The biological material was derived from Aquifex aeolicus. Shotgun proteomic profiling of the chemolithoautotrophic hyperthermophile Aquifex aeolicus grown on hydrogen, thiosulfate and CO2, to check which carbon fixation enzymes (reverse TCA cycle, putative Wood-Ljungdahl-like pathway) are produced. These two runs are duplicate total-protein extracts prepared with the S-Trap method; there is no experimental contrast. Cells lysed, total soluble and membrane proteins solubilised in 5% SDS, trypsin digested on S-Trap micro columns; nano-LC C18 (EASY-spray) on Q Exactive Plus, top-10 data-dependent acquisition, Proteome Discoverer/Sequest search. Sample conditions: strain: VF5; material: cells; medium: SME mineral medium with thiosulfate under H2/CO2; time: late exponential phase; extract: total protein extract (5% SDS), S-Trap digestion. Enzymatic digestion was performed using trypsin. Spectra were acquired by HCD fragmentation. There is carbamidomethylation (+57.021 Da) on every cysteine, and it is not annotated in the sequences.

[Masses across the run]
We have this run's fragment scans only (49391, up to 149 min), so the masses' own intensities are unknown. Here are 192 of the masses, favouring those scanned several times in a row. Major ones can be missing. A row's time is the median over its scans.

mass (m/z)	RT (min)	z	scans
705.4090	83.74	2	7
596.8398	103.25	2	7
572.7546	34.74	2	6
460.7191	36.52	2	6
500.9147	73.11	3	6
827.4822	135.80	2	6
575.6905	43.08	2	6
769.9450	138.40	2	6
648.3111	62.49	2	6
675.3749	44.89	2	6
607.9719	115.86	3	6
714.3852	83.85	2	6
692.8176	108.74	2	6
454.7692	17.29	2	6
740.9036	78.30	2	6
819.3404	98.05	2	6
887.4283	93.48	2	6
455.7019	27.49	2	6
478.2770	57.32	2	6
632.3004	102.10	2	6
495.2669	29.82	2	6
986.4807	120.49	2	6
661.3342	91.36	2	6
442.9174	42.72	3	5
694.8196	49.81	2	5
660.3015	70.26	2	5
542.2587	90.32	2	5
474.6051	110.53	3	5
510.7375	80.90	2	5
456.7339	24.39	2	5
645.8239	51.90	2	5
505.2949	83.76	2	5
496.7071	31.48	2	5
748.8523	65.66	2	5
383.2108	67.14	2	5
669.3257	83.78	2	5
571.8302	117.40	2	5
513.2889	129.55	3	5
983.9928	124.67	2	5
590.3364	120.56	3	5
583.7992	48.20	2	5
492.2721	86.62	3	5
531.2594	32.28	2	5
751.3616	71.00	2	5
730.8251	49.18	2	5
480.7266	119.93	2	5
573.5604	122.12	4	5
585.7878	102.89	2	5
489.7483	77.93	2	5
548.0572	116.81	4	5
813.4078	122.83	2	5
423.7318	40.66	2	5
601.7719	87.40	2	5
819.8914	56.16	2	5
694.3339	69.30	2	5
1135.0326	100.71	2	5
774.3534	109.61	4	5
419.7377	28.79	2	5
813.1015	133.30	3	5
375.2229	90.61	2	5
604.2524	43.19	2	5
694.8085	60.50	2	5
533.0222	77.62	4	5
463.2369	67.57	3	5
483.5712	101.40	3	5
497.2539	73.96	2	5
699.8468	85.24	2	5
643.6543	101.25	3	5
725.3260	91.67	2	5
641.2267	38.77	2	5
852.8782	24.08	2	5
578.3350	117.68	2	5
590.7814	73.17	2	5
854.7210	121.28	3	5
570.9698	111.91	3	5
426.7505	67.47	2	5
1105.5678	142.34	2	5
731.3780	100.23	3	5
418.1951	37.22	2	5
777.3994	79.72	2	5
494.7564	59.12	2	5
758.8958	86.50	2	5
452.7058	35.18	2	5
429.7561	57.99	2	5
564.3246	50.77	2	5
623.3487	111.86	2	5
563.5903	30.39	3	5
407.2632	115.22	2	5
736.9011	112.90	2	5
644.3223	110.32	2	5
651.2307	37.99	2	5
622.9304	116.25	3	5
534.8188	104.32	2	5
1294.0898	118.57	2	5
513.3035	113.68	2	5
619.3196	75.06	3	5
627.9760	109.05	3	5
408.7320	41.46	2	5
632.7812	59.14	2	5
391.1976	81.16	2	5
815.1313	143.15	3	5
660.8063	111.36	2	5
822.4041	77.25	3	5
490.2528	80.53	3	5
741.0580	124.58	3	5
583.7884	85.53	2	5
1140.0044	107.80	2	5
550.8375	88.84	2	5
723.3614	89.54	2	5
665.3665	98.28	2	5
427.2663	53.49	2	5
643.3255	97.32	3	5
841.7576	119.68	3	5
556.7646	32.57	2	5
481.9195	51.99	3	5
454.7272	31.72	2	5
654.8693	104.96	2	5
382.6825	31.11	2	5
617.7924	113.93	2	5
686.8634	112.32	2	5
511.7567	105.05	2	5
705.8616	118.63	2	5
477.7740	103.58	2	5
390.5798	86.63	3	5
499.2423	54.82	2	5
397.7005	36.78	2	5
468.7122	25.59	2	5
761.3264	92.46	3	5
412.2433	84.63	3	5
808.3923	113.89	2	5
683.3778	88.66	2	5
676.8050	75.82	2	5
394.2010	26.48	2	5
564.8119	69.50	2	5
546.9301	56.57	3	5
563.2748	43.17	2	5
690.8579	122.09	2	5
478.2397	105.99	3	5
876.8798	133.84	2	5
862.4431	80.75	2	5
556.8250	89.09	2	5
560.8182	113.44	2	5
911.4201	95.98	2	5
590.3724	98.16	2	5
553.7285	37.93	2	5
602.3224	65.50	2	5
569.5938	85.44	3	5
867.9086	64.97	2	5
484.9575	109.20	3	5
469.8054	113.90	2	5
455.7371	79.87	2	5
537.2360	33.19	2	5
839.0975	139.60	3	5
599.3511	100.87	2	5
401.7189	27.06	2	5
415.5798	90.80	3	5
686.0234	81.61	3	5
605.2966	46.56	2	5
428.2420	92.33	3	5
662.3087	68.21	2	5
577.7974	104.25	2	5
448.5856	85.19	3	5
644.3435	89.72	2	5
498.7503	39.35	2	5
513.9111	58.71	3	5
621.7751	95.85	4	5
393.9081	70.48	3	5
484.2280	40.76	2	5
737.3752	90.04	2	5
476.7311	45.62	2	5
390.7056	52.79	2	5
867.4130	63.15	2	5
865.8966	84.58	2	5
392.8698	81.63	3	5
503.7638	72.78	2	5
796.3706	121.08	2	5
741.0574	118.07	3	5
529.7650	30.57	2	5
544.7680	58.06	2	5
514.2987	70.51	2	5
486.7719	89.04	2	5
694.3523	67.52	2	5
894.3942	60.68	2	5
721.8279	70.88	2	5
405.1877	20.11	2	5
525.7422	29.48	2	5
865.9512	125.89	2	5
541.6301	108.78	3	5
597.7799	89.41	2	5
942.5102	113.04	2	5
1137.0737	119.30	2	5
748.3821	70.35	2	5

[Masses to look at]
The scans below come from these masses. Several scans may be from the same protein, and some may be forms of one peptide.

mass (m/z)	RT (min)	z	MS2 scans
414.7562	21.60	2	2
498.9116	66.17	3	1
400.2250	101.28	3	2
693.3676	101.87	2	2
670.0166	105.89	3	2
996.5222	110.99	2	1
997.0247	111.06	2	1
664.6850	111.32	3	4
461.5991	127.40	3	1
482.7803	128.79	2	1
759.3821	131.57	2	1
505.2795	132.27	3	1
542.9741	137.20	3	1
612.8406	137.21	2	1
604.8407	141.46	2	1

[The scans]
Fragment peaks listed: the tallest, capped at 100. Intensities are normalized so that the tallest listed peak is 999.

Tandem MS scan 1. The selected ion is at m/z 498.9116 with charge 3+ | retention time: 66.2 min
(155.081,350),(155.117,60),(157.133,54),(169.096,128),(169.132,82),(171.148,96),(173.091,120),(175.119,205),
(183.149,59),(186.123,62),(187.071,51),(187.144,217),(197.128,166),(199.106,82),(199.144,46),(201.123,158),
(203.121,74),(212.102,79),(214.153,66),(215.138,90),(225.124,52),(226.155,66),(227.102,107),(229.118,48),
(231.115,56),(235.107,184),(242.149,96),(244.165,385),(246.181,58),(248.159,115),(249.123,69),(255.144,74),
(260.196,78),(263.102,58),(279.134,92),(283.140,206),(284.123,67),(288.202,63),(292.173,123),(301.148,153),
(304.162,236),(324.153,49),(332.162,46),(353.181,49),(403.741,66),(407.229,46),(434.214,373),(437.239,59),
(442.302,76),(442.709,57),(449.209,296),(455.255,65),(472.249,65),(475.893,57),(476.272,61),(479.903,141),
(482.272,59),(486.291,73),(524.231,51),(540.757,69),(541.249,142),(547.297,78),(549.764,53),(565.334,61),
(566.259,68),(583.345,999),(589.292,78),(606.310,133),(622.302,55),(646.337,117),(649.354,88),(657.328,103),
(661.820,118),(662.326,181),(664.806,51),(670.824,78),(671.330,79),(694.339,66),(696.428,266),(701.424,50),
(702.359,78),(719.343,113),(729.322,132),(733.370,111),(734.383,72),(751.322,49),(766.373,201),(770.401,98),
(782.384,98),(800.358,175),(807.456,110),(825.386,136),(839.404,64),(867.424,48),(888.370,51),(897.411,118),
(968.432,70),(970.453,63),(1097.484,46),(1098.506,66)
Peptide call: GPELQMHQCGLPK
Confidence: 99%
Protein: DNA-directed RNA polymerase subunit beta' (rpoC, O67763)
Peak identities:
m/z 155.081: b2
m/z 226.155: y2-H2O
m/z 244.165: y2
m/z 284.123: b3
m/z 479.903: y12+++
m/z 541.249: y9-NH3++
m/z 549.764: y9++
m/z 606.310: y10++
m/z 661.820: y11-H2O++
m/z 662.326: y11-NH3++
m/z 670.824: y11++
m/z 671.330: y11++ isotope
m/z 702.359: y6
m/z 719.343: y12++
m/z 839.404: y7
m/z 970.453: y8
m/z 1098.506: y9

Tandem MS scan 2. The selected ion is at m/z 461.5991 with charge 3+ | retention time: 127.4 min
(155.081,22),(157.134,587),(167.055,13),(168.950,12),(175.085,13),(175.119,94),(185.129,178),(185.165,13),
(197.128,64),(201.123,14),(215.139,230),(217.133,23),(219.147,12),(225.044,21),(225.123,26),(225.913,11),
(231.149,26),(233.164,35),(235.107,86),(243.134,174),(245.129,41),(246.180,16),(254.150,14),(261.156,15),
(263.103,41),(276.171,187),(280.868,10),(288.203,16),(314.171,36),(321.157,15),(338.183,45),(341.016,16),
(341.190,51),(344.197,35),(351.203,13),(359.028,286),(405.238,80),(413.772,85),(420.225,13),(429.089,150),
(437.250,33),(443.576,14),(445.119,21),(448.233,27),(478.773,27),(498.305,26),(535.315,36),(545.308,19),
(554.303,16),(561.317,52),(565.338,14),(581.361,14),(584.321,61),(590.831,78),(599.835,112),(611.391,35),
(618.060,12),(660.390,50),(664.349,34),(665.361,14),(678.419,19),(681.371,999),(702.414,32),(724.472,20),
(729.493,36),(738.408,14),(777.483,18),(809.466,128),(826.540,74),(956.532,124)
Peptide call: ALELFKPFVYR
Confidence: 99%
Protein: DNA-directed RNA polymerase subunit beta' (rpoC, O67763)
Peak identities:
m/z 157.134: a2
m/z 175.119: y1
m/z 185.129: b2
m/z 215.139: LE-CO internal
m/z 217.133: PF-CO internal
m/z 225.123: LE-H2O internal
m/z 243.134: LE internal
m/z 245.129: PF internal
m/z 276.171: FK internal
m/z 314.171: b3
m/z 321.157: y2-NH3
m/z 338.183: y2
m/z 341.190: y5++
m/z 344.197: PFV internal
m/z 405.238: y6++
m/z 420.225: y3-NH3
m/z 437.250: y3
m/z 478.773: y7++
m/z 535.315: y8++
m/z 584.321: y4
m/z 590.831: y9-H2O++
m/z 599.835: y9++
m/z 664.349: y5-NH3
m/z 681.371: y5
m/z 702.414: b6
m/z 809.466: y6
m/z 956.532: y7

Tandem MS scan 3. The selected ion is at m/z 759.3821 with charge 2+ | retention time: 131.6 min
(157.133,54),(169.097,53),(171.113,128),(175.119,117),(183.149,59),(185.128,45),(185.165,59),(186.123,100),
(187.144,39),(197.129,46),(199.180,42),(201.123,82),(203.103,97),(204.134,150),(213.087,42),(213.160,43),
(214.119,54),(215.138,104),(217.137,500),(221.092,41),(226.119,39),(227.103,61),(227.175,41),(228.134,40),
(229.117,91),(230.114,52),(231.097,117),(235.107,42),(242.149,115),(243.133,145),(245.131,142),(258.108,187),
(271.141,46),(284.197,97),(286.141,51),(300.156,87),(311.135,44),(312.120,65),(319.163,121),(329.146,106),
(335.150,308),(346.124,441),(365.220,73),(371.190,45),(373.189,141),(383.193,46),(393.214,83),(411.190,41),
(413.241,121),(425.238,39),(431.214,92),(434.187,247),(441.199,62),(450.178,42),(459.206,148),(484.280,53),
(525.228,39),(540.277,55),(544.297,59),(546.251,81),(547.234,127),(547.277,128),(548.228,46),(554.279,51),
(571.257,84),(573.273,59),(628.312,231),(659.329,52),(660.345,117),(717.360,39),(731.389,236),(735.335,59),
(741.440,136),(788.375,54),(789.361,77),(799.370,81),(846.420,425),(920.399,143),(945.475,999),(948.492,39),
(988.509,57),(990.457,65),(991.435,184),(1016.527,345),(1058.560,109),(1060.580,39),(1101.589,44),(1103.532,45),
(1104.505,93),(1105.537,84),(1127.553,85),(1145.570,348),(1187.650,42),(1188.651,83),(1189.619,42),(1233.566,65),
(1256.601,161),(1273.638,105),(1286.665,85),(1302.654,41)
Peptide call: MLQEAVDALIDN(+0.98)GK
Confidence: 99%
Protein: DNA-directed RNA polymerase subunit beta' (rpoC, O67763)
Peak identities:
m/z 157.133: AL-CO internal
m/z 171.113: AV internal
m/z 185.128: AL internal
m/z 186.123: y2-H2O
m/z 199.180: LI-CO internal
m/z 201.123: ID-CO internal
m/z 204.134: y2
m/z 217.137: a2
m/z 227.175: LI internal
m/z 229.117: ID internal
m/z 230.114: QE-CO internal
m/z 242.149: LQ internal
m/z 245.131: b2
m/z 258.108: QE internal
m/z 286.141: AVD internal
m/z 300.156: EAV internal
m/z 311.135: QEA-H2O internal
m/z 319.163: y3
m/z 329.146: QEA internal
m/z 371.190: LQE internal
m/z 373.189: b3
m/z 413.241: DALI internal
m/z 434.187: y4
m/z 547.277: y5
m/z 573.273: b5
m/z 628.312: y12-H2O++
m/z 660.345: y6
m/z 731.389: y7
m/z 846.420: y8
m/z 945.475: y9
m/z 1016.527: y10
m/z 1127.553: y11-H2O
m/z 1145.570: y11
m/z 1256.601: y12-NH3
m/z 1273.638: y12

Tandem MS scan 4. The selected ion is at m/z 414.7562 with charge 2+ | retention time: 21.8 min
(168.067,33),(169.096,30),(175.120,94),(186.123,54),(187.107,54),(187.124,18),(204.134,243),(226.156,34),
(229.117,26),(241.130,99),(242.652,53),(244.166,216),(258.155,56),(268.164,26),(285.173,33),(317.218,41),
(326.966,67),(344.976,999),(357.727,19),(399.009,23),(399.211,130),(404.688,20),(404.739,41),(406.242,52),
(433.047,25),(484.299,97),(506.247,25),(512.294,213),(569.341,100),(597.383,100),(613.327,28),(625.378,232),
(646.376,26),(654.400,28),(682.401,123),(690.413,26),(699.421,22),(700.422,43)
Peptide call: RQNLLGK
Confidence: 90%
Protein: DNA-directed RNA polymerase subunit beta' (rpoC, O67763)
Peak identities:
m/z 186.123: y2-H2O
m/z 187.107: y2-NH3
m/z 204.134: y2
m/z 317.218: y3
m/z 399.211: b3
m/z 406.242: precursor-NH3++
m/z 484.299: a4
m/z 512.294: b4
m/z 597.383: a5
m/z 625.378: b5
m/z 654.400: a6
m/z 682.401: b6

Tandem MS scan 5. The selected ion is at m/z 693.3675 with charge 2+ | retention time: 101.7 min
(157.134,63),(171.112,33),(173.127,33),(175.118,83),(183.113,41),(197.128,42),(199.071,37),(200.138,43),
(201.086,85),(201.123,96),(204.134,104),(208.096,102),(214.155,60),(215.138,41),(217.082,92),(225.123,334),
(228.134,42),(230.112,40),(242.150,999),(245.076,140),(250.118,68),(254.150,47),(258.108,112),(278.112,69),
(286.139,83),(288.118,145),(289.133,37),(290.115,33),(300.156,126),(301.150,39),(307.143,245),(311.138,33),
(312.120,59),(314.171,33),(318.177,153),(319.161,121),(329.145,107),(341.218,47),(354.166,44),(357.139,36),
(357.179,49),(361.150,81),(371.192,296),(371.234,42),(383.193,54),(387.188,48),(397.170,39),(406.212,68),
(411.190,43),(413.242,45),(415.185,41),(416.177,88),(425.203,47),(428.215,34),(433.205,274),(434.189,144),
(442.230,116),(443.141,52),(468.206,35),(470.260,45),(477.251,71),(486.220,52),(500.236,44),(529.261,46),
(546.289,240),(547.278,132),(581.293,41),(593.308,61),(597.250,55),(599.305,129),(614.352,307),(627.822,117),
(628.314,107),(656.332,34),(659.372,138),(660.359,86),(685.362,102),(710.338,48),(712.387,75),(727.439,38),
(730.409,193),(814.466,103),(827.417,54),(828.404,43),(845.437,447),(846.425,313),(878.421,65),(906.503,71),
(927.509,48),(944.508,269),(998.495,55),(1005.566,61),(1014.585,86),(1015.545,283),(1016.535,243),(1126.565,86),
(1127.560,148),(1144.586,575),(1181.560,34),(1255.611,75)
Peptide call: LQEAVDALIDNGK
Confidence: 99%
Protein: DNA-directed RNA polymerase subunit beta' (rpoC, O67763)
Peak identities:
m/z 171.112: AV internal
m/z 201.086: EA internal
m/z 204.134: y2
m/z 214.155: a2
m/z 225.123: b2-NH3
m/z 230.112: QE-CO internal
m/z 242.150: b2
m/z 258.108: QE internal
m/z 286.139: AVD internal
m/z 300.156: EAV internal
m/z 301.150: y3-NH3
m/z 318.177: y3
m/z 329.145: QEA internal
m/z 354.166: b3-NH3
m/z 357.179: AVDA internal
m/z 371.192: b3
m/z 413.242: DALI internal
m/z 415.185: EAVD internal
m/z 416.177: y4-NH3
m/z 425.203: b4-NH3
m/z 428.215: QEAV internal
m/z 433.205: y4
m/z 442.230: b4
m/z 529.261: y5-NH3
m/z 546.289: y5
m/z 627.822: y12-H2O++
m/z 628.314: y12-NH3++
m/z 656.332: b6
m/z 659.372: y6
m/z 710.338: b7-NH3
m/z 730.409: y7
m/z 828.404: y8-NH3
m/z 845.437: y8
m/z 944.508: y9
m/z 1015.545: y10
m/z 1126.565: y11-H2O
m/z 1127.560: y11-NH3
m/z 1144.586: y11
m/z 1255.611: y12-NH3

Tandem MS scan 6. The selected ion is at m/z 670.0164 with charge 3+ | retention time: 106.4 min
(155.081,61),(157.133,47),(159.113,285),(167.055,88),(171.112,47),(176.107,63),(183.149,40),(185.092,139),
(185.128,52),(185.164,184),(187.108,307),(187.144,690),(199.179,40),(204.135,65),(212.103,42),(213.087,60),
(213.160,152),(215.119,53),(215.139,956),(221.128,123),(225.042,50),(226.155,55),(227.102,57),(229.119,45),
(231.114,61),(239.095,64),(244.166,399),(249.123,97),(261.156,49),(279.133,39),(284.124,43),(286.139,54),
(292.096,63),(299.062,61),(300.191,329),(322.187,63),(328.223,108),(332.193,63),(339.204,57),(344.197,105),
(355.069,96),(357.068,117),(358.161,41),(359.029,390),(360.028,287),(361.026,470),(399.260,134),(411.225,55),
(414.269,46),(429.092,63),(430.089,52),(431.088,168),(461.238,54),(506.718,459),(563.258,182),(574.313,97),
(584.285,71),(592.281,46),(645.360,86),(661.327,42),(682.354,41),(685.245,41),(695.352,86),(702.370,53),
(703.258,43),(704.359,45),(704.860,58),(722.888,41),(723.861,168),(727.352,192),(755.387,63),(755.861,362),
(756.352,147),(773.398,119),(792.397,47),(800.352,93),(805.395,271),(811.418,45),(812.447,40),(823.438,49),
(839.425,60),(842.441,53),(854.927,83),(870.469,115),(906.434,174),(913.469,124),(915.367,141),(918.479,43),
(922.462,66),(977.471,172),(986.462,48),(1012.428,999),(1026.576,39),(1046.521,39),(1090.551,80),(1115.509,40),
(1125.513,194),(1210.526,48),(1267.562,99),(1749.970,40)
Peptide call: SVIVVGPELQM(+15.99)HQCGLPK
Confidence: 99%
Protein: DNA-directed RNA polymerase subunit beta' (rpoC, O67763)
Peak identities:
m/z 159.113: a2
m/z 187.108: b2
m/z 226.155: y2-H2O
m/z 244.166: y2
m/z 284.124: GPE internal
m/z 300.191: b3
m/z 399.260: b4
m/z 414.269: y4
m/z 695.352: y12-CH4SO++
m/z 723.861: y13-CH4SO++
m/z 727.352: y12++
m/z 755.861: y13++
m/z 773.398: y14-CH4SO++
m/z 805.395: y14++
m/z 839.425: y7
m/z 854.927: y15++
m/z 922.462: b17-H2O++
m/z 986.462: y8

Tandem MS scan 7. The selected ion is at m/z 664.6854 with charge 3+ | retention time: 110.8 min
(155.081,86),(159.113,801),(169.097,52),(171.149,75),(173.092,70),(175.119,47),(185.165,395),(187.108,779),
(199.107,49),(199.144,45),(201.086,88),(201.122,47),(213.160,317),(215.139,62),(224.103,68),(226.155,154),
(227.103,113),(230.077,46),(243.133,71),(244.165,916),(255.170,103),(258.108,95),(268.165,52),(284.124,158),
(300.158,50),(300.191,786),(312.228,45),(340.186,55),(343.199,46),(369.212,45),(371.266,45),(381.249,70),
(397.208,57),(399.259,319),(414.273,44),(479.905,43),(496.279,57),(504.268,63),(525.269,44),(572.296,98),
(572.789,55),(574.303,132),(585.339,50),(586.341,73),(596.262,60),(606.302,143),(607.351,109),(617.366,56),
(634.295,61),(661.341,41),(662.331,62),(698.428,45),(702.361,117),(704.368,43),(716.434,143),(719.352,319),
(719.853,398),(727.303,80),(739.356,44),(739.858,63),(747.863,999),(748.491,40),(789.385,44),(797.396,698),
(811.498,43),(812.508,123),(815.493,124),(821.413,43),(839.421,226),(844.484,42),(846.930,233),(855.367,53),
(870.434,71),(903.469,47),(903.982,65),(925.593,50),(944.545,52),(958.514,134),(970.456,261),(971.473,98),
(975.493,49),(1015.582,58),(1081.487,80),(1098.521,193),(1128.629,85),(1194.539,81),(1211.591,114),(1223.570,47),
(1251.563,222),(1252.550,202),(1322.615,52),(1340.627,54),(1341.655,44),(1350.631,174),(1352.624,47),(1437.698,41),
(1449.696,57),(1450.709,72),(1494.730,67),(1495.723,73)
Relative to scan 6, the neutral mass is about 15.99 Da lighter. The peaks in common include that scan's b2, b3, b4, y2, y4 and y7. Moved by the same mass, divided by the ion's charge: scan 6's y8 to 970.456, y12++ to 719.352, y13++ to 747.863, y14++ to 797.396, y15++ to 846.930.
Peptide call: SVIVVGPELQMHQCGLPK
Confidence: 99%
Protein: DNA-directed RNA polymerase subunit beta' (rpoC, O67763)
Peak identities:
m/z 155.081: GP internal
m/z 159.113: a2
m/z 169.097: b2-H2O
m/z 171.149: VV-CO internal
m/z 185.165: VI-CO internal
m/z 187.108: b2
m/z 199.107: PE-CO internal
m/z 199.144: VV internal
m/z 213.160: VI internal
m/z 215.139: EL-CO internal
m/z 226.155: y2-H2O
m/z 227.103: PE internal
m/z 243.133: EL internal
m/z 244.165: y2
m/z 268.165: GLP internal
m/z 284.124: GPE internal
m/z 300.191: b3
m/z 312.228: VIV internal
m/z 340.186: PEL internal
m/z 371.266: a4
m/z 381.249: b4-H2O
m/z 397.208: GPEL internal
m/z 399.259: b4
m/z 414.273: y4
m/z 574.303: y5
m/z 606.302: y10++
m/z 702.361: y6
m/z 719.352: y12++
m/z 719.853: y12++ isotope
m/z 739.356: y13-NH3++
m/z 739.858: y13-NH3++ isotope
m/z 747.863: y13++
m/z 797.396: y14++
m/z 839.421: y7
m/z 846.930: y15++
m/z 903.469: y16++
m/z 970.456: y8
m/z 1081.487: y9-NH3
m/z 1098.521: y9
m/z 1211.591: y10
m/z 1322.615: y11-H2O
m/z 1340.627: y11
m/z 1437.698: y12
m/z 1494.730: y13
m/z 1495.723: y13 isotope

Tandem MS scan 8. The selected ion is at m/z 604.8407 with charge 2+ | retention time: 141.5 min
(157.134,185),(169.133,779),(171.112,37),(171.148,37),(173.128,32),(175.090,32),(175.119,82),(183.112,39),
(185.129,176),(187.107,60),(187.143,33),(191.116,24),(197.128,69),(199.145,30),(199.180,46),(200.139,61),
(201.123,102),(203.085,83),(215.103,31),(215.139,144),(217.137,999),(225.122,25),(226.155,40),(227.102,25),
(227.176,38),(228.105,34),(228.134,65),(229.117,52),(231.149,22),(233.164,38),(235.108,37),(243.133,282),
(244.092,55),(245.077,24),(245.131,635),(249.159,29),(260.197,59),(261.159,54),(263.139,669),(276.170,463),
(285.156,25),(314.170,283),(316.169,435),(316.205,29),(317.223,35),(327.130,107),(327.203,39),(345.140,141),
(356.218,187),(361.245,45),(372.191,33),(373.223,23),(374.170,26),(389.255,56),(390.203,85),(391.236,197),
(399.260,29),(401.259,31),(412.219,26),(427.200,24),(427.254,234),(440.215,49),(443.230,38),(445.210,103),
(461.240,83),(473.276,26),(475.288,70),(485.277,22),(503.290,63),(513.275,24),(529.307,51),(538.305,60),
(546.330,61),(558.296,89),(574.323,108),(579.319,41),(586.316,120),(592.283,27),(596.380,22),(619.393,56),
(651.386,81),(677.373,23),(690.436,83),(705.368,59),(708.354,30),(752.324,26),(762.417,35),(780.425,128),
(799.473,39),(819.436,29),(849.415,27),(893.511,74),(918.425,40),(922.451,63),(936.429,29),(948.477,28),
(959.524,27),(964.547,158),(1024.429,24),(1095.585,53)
Peptide call: IMALELFKPF
Confidence: 99%
Protein: DNA-directed RNA polymerase subunit beta' (rpoC, O67763)
Peak identities:
m/z 217.137: a2
m/z 245.131: b2
m/z 263.139: y2
m/z 314.170: ALE internal
m/z 316.169: b3
m/z 356.218: LEL internal
m/z 372.191: ELF-H2O internal
m/z 373.223: y3-H2O
m/z 389.255: LFK internal
m/z 390.203: ELF internal
m/z 391.236: y3
m/z 427.254: ALEL internal
m/z 445.210: MALE internal
m/z 538.305: y4
m/z 558.296: b5
m/z 651.386: y5
m/z 762.417: y6-H2O
m/z 780.425: y6
m/z 893.511: y7
m/z 964.547: y8
m/z 1095.585: y9

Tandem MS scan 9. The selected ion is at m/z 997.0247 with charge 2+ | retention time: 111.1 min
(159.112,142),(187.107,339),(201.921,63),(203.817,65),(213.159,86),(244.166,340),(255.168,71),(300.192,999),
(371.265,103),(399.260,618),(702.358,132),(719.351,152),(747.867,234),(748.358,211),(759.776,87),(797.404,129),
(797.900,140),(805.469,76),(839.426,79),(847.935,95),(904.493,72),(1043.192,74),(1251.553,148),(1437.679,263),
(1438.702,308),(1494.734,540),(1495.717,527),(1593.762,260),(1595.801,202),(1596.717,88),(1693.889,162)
Peptide call: SVIVVGPELQMHQCGLPK picked at isotope +1
Confidence: 90%
Protein: DNA-directed RNA polymerase subunit beta' (rpoC, O67763)
Peak identities:
m/z 159.112: a2
m/z 187.107: b2
m/z 213.159: VI internal
m/z 244.166: y2
m/z 300.192: b3
m/z 371.265: a4
m/z 399.260: b4
m/z 702.358: y6
m/z 719.351: y12++
m/z 747.867: y13++
m/z 797.404: y14++
m/z 797.900: y14++ isotope
m/z 839.426: y7
m/z 1437.679: y12
m/z 1494.734: y13
m/z 1593.762: y14

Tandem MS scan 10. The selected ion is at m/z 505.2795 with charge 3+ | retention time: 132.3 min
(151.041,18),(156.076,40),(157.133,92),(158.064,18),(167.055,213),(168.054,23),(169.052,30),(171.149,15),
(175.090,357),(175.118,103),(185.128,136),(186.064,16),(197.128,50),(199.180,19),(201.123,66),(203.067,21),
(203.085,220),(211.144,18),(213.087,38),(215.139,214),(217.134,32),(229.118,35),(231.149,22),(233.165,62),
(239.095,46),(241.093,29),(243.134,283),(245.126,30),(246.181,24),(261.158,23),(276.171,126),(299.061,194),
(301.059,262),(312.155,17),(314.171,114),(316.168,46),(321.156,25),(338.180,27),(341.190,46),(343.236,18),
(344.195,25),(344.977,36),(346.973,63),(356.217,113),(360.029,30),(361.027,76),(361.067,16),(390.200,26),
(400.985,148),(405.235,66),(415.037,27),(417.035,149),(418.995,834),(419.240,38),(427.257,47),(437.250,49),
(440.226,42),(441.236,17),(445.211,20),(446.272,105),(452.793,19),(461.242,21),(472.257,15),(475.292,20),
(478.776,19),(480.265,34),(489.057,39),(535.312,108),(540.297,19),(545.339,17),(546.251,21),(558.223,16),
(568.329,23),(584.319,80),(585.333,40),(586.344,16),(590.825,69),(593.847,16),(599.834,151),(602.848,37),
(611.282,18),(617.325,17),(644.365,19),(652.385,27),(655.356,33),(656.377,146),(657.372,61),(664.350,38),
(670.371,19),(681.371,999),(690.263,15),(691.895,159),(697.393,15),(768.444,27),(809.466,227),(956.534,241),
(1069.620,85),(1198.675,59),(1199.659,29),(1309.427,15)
Relative to scan 2, the neutral mass is about 131.04 Da heavier. The peaks in common include scan 2's y5, y5++, y6, y6++, y7, y7++, y8++ and y9++. Moved by the same mass: that scan's b2 to 316.168 (b3 here), b3 to 445.211 (b4 here).
Peptide call: MALELFKPFVYR
Confidence: 99%
Protein: DNA-directed RNA polymerase subunit beta' (rpoC, O67763)
Peak identities:
m/z 157.133: AL-CO internal
m/z 175.090: a2
m/z 175.118: y1
m/z 185.128: AL internal
m/z 203.085: b2
m/z 215.139: LE-CO internal
m/z 217.134: PF-CO internal
m/z 233.165: LF-CO internal
m/z 243.134: LE internal
m/z 245.126: PF internal
m/z 261.158: LF internal
m/z 276.171: FK internal
m/z 314.171: ALE internal
m/z 316.168: b3
m/z 321.156: y2-NH3
m/z 338.180: y2
m/z 341.190: y5++
m/z 344.195: PFV internal
m/z 356.217: LEL internal
m/z 390.200: ELF internal
m/z 405.235: y6++
m/z 419.240: y3-H2O
m/z 427.257: ALEL internal
m/z 437.250: y3
m/z 445.211: b4
m/z 478.776: y7++
m/z 535.312: y8++
m/z 584.319: y4
m/z 590.825: y9-H2O++
m/z 599.834: y9++
m/z 656.377: y10++
m/z 664.350: y5-NH3
m/z 681.371: y5
m/z 691.895: y11++
m/z 809.466: y6
m/z 956.534: y7
m/z 1069.620: y8

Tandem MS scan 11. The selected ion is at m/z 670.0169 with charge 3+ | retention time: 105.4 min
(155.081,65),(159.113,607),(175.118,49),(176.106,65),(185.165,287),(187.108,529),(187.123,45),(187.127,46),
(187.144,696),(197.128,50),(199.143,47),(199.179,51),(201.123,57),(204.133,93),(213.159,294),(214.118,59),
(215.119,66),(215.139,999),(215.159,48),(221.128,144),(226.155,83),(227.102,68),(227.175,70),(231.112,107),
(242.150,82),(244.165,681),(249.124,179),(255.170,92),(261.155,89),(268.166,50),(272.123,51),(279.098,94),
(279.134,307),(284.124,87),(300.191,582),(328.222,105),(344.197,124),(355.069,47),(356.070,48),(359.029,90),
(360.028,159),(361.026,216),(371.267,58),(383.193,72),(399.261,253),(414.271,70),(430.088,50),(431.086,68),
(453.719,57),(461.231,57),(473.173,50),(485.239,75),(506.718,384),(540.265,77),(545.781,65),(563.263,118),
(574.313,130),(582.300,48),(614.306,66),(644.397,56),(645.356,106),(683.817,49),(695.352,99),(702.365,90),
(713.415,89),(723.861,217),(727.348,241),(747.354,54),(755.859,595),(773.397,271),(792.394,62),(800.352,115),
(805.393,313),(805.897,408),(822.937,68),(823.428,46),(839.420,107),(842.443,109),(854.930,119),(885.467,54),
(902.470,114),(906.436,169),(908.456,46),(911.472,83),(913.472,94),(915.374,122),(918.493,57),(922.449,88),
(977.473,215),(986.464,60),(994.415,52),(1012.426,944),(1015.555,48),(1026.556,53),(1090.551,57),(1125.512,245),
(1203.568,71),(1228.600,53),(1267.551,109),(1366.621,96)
Same precursor as scan 6. Recurring here: that scan's y2, y4, y7, y8, y12++, y13++, y14++ and y15++.
Peptide call: SVIVVGPELQM(+15.99)HQCGLPK
Confidence: 99%
Protein: DNA-directed RNA polymerase subunit beta' (rpoC, O67763)
Peak identities:
m/z 159.113: a2
m/z 187.108: b2
m/z 226.155: y2-H2O
m/z 244.165: y2
m/z 268.166: GLP internal
m/z 284.124: GPE internal
m/z 300.191: b3
m/z 371.267: a4
m/z 383.193: VGPE internal
m/z 399.261: b4
m/z 414.271: y4
m/z 582.300: y10-CH4SO++
m/z 614.306: y10++
m/z 695.352: y12-CH4SO++
m/z 702.365: y6
m/z 723.861: y13-CH4SO++
m/z 727.348: y12++
m/z 747.354: y13-NH3++
m/z 755.859: y13++
m/z 773.397: y14-CH4SO++
m/z 805.393: y14++
m/z 805.897: y14++ isotope
m/z 839.420: y7
m/z 854.930: y15++
m/z 902.470: y16-H2O++
m/z 911.472: y16++
m/z 986.464: y8

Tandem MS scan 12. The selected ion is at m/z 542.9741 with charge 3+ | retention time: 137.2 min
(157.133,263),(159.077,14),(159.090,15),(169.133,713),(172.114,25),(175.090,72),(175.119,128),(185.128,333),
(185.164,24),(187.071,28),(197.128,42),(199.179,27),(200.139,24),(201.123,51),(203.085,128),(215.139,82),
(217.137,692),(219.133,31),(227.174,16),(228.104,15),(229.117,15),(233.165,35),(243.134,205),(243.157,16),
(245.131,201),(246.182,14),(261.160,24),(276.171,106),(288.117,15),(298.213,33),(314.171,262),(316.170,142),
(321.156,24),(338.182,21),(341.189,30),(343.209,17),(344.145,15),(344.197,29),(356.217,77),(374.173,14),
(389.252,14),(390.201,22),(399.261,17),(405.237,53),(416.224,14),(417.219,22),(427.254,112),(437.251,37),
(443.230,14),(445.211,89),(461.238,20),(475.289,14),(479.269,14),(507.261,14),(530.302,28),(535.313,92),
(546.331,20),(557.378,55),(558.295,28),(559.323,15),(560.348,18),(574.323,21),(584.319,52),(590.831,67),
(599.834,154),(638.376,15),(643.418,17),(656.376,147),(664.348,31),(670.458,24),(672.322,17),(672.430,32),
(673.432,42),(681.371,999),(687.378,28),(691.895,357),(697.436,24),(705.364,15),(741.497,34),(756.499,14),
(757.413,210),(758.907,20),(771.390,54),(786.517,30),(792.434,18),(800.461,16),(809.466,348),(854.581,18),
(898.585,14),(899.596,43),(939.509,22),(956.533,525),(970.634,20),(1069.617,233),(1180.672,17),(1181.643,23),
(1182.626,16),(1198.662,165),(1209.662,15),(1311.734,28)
Against scan 10, this peptide measures about 113.08 Da heavier. Recurring here: that scan's y6, y6++, y7, y8, y8++, y9++, y10++ and y11++. Moved by the same mass: that scan's b2 to 316.170 (b3 here), b4 to 558.295 (b5 here).
Peptide call: IMALELFKPFVYR
Confidence: 99%
Protein: DNA-directed RNA polymerase subunit beta' (rpoC, O67763)
Peak identities:
m/z 157.133: AL-CO internal
m/z 175.090: MA-CO internal
m/z 175.119: y1
m/z 185.128: AL internal
m/z 203.085: MA internal
m/z 215.139: LE-CO internal
m/z 217.137: a2
m/z 233.165: LF-CO internal
m/z 243.134: LE internal
m/z 245.131: b2
m/z 261.160: LF internal
m/z 276.171: FK internal
m/z 314.171: ALE internal
m/z 316.170: b3
m/z 321.156: y2-NH3
m/z 338.182: y2
m/z 341.189: y5++
m/z 344.197: PFV internal
m/z 356.217: LEL internal
m/z 389.252: LFK internal
m/z 390.201: ELF internal
m/z 405.237: y6++
m/z 427.254: ALEL internal
m/z 437.251: y3
m/z 445.211: MALE internal
m/z 507.261: PFVY internal
m/z 530.302: a5
m/z 535.313: y8++
m/z 558.295: b5
m/z 584.319: y4
m/z 590.831: y9-H2O++
m/z 599.834: y9++
m/z 656.376: y10++
m/z 664.348: y5-NH3
m/z 681.371: y5
m/z 691.895: y11++
m/z 757.413: y12++
m/z 792.434: y6-NH3
m/z 809.466: y6
m/z 939.509: y7-NH3
m/z 956.533: y7
m/z 1069.617: y8
m/z 1181.643: y9-NH3
m/z 1198.662: y9
m/z 1311.734: y10

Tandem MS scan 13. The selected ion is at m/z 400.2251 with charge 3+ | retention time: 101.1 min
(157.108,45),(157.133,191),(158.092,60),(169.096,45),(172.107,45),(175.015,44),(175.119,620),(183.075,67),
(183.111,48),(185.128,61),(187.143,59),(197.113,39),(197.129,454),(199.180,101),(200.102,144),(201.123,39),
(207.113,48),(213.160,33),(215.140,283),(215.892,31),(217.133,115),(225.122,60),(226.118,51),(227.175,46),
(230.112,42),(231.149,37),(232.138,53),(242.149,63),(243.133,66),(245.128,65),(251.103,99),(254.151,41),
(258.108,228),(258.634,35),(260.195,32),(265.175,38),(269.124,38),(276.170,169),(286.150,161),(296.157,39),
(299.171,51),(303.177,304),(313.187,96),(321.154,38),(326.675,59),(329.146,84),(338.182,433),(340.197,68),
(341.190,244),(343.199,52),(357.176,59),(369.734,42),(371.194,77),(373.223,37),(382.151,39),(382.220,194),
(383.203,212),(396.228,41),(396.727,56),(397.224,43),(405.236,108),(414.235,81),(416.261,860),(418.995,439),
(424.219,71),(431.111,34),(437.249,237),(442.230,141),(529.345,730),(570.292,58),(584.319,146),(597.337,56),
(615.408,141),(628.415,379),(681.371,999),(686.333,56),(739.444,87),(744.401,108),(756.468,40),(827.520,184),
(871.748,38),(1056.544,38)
Against scan 2, the neutral mass is about 184.12 Da lighter. The peaks in common include that scan's y1, y2, y3, y4, y5, y5++ and y6++.
Peptide call: ELFKPFVYR
Confidence: 99%
Protein: DNA-directed RNA polymerase subunit beta' (rpoC, O67763)
Peak identities:
m/z 157.108: y1-H2O
m/z 158.092: y1-NH3
m/z 175.119: y1
m/z 215.140: a2
m/z 225.122: b2-H2O
m/z 243.133: b2
m/z 299.171: b5-H2O++
m/z 321.154: y2-NH3
m/z 338.182: y2
m/z 341.190: y5++
m/z 373.223: FKP internal
m/z 396.727: y6-NH3++
m/z 405.236: y6++
m/z 437.249: y3
m/z 584.319: y4
m/z 597.337: b5-H2O
m/z 681.371: y5
m/z 744.401: b6-H2O

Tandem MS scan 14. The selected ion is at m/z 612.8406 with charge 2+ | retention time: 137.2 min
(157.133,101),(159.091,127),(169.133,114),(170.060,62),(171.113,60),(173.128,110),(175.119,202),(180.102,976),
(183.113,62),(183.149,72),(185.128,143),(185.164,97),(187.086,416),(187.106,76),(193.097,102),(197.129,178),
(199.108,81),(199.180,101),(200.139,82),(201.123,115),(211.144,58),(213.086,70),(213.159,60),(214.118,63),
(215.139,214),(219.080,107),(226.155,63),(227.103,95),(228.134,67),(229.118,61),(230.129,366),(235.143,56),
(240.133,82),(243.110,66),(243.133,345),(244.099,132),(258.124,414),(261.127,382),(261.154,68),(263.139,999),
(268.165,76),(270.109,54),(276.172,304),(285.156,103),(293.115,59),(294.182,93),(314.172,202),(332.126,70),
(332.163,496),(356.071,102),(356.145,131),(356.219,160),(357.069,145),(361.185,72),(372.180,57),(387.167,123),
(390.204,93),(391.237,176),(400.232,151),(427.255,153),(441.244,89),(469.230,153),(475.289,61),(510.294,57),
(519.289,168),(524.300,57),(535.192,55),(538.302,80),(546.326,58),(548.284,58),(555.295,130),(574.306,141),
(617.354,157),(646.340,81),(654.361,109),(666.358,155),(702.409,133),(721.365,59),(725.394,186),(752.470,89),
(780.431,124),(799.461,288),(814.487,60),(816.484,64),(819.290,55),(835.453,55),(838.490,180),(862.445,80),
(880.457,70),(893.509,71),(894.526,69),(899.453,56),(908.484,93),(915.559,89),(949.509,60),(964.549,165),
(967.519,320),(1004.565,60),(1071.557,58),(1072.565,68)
Against scan 8, the neutral mass is about 16.00 Da heavier. The peaks in common include that scan's y2, y3, y4, y6, y7 and y8. Moved by the same mass: that scan's b2 to 261.127, b3 to 332.163.
Peptide call: IM(+15.99)ALELFKPF
Confidence: 99%
Protein: DNA-directed RNA polymerase subunit beta' (rpoC, O67763)
Peak identities:
m/z 197.129: b2-CH4SO
m/z 261.127: b2
m/z 263.139: y2
m/z 268.165: b3-CH4SO
m/z 332.163: b3
m/z 391.237: y3
m/z 510.294: b5-CH4SO
m/z 538.302: y4
m/z 780.431: y6
m/z 893.509: y7
m/z 964.549: y8

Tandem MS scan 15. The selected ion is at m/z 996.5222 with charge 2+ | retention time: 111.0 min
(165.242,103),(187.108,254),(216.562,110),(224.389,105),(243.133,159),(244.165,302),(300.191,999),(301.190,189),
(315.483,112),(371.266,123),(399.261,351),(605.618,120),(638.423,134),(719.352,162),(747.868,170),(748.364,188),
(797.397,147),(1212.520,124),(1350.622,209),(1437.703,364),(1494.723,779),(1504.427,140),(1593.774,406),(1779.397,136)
The same neutral mass as scan 7, in a different charge state and at about the same time. The peaks in common include that scan's b3, b4, y2, y12, y12++, y13, y13++ and y14++.
Peptide call: SVIVVGPELQMHQCGLPK
Confidence: 90%
Protein: DNA-directed RNA polymerase subunit beta' (rpoC, O67763)
Peak identities:
m/z 187.108: b2
m/z 243.133: EL internal
m/z 244.165: y2
m/z 300.191: b3
m/z 371.266: a4
m/z 399.261: b4
m/z 719.352: y12++
m/z 747.868: y13++
m/z 748.364: y13++ isotope
m/z 797.397: y14++
m/z 1437.703: y12
m/z 1494.723: y13
m/z 1593.774: y14

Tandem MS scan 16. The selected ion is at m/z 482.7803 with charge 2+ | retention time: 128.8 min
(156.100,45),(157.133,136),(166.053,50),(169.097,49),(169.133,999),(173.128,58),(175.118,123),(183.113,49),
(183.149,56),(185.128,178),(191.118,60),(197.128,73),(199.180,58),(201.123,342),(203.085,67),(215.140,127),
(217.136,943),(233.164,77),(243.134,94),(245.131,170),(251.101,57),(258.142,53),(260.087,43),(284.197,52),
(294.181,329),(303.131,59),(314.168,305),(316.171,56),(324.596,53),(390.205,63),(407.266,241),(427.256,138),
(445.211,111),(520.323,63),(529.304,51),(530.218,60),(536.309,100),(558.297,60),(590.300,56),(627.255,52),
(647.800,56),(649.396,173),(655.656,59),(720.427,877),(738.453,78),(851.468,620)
Against scan 8, this peptide measures about 244.12 Da lighter. Recurring here: that scan's b2, b3 and b5. Shifted by that mass: scan 8's y4 to 294.181 (y2 here), y5 to 407.266 (y3 here), y6 to 536.309 (y4 here), y7 to 649.396 (y5 here), y8 to 720.427 (y6 here).
Peptide call: IMALELFK
Confidence: 99%
Protein: DNA-directed RNA polymerase subunit beta' (rpoC, O67763)
Peak identities:
m/z 157.133: AL-CO internal
m/z 185.128: AL internal
m/z 203.085: MA internal
m/z 215.140: LE-CO internal
m/z 217.136: a2
m/z 243.134: LE internal
m/z 245.131: b2
m/z 294.181: y2
m/z 316.171: b3
m/z 390.205: ELF internal
m/z 407.266: y3
m/z 427.256: ALEL internal
m/z 445.211: MALE internal
m/z 536.309: y4
m/z 558.297: b5
m/z 649.396: y5
m/z 720.427: y6
m/z 851.468: y7

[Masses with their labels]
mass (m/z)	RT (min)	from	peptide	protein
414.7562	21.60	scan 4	RQNLLGK	rpoC
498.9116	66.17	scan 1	GPELQMHQCGLPK	rpoC
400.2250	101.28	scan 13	ELFKPFVYR	rpoC
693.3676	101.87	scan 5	LQEAVDALIDNGK	rpoC
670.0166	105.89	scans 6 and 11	SVIVVGPELQM(+15.99)HQCGLPK	rpoC
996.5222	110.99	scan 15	SVIVVGPELQMHQCGLPK	rpoC
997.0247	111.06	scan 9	SVIVVGPELQMHQCGLPK picked at isotope +1	rpoC
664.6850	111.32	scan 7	SVIVVGPELQMHQCGLPK	rpoC
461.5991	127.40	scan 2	ALELFKPFVYR	rpoC
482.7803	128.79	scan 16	IMALELFK	rpoC
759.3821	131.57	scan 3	MLQEAVDALIDN(+0.98)GK	rpoC
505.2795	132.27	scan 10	MALELFKPFVYR	rpoC
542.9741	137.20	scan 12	IMALELFKPFVYR	rpoC
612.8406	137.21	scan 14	IM(+15.99)ALELFKPF	rpoC
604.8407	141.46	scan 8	IMALELFKPF	rpoC

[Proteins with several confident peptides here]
- Scans 1, 2, 3, 4, 5, 6, 7, 8, 9, 10, 11, 12, 13, 14, 15 and 16: 11 peptides of DNA-directed RNA polymerase subunit beta' (rpoC, O67763). These scans cover residues 429-442, 469-475 and 483-513 of its 1574 residues.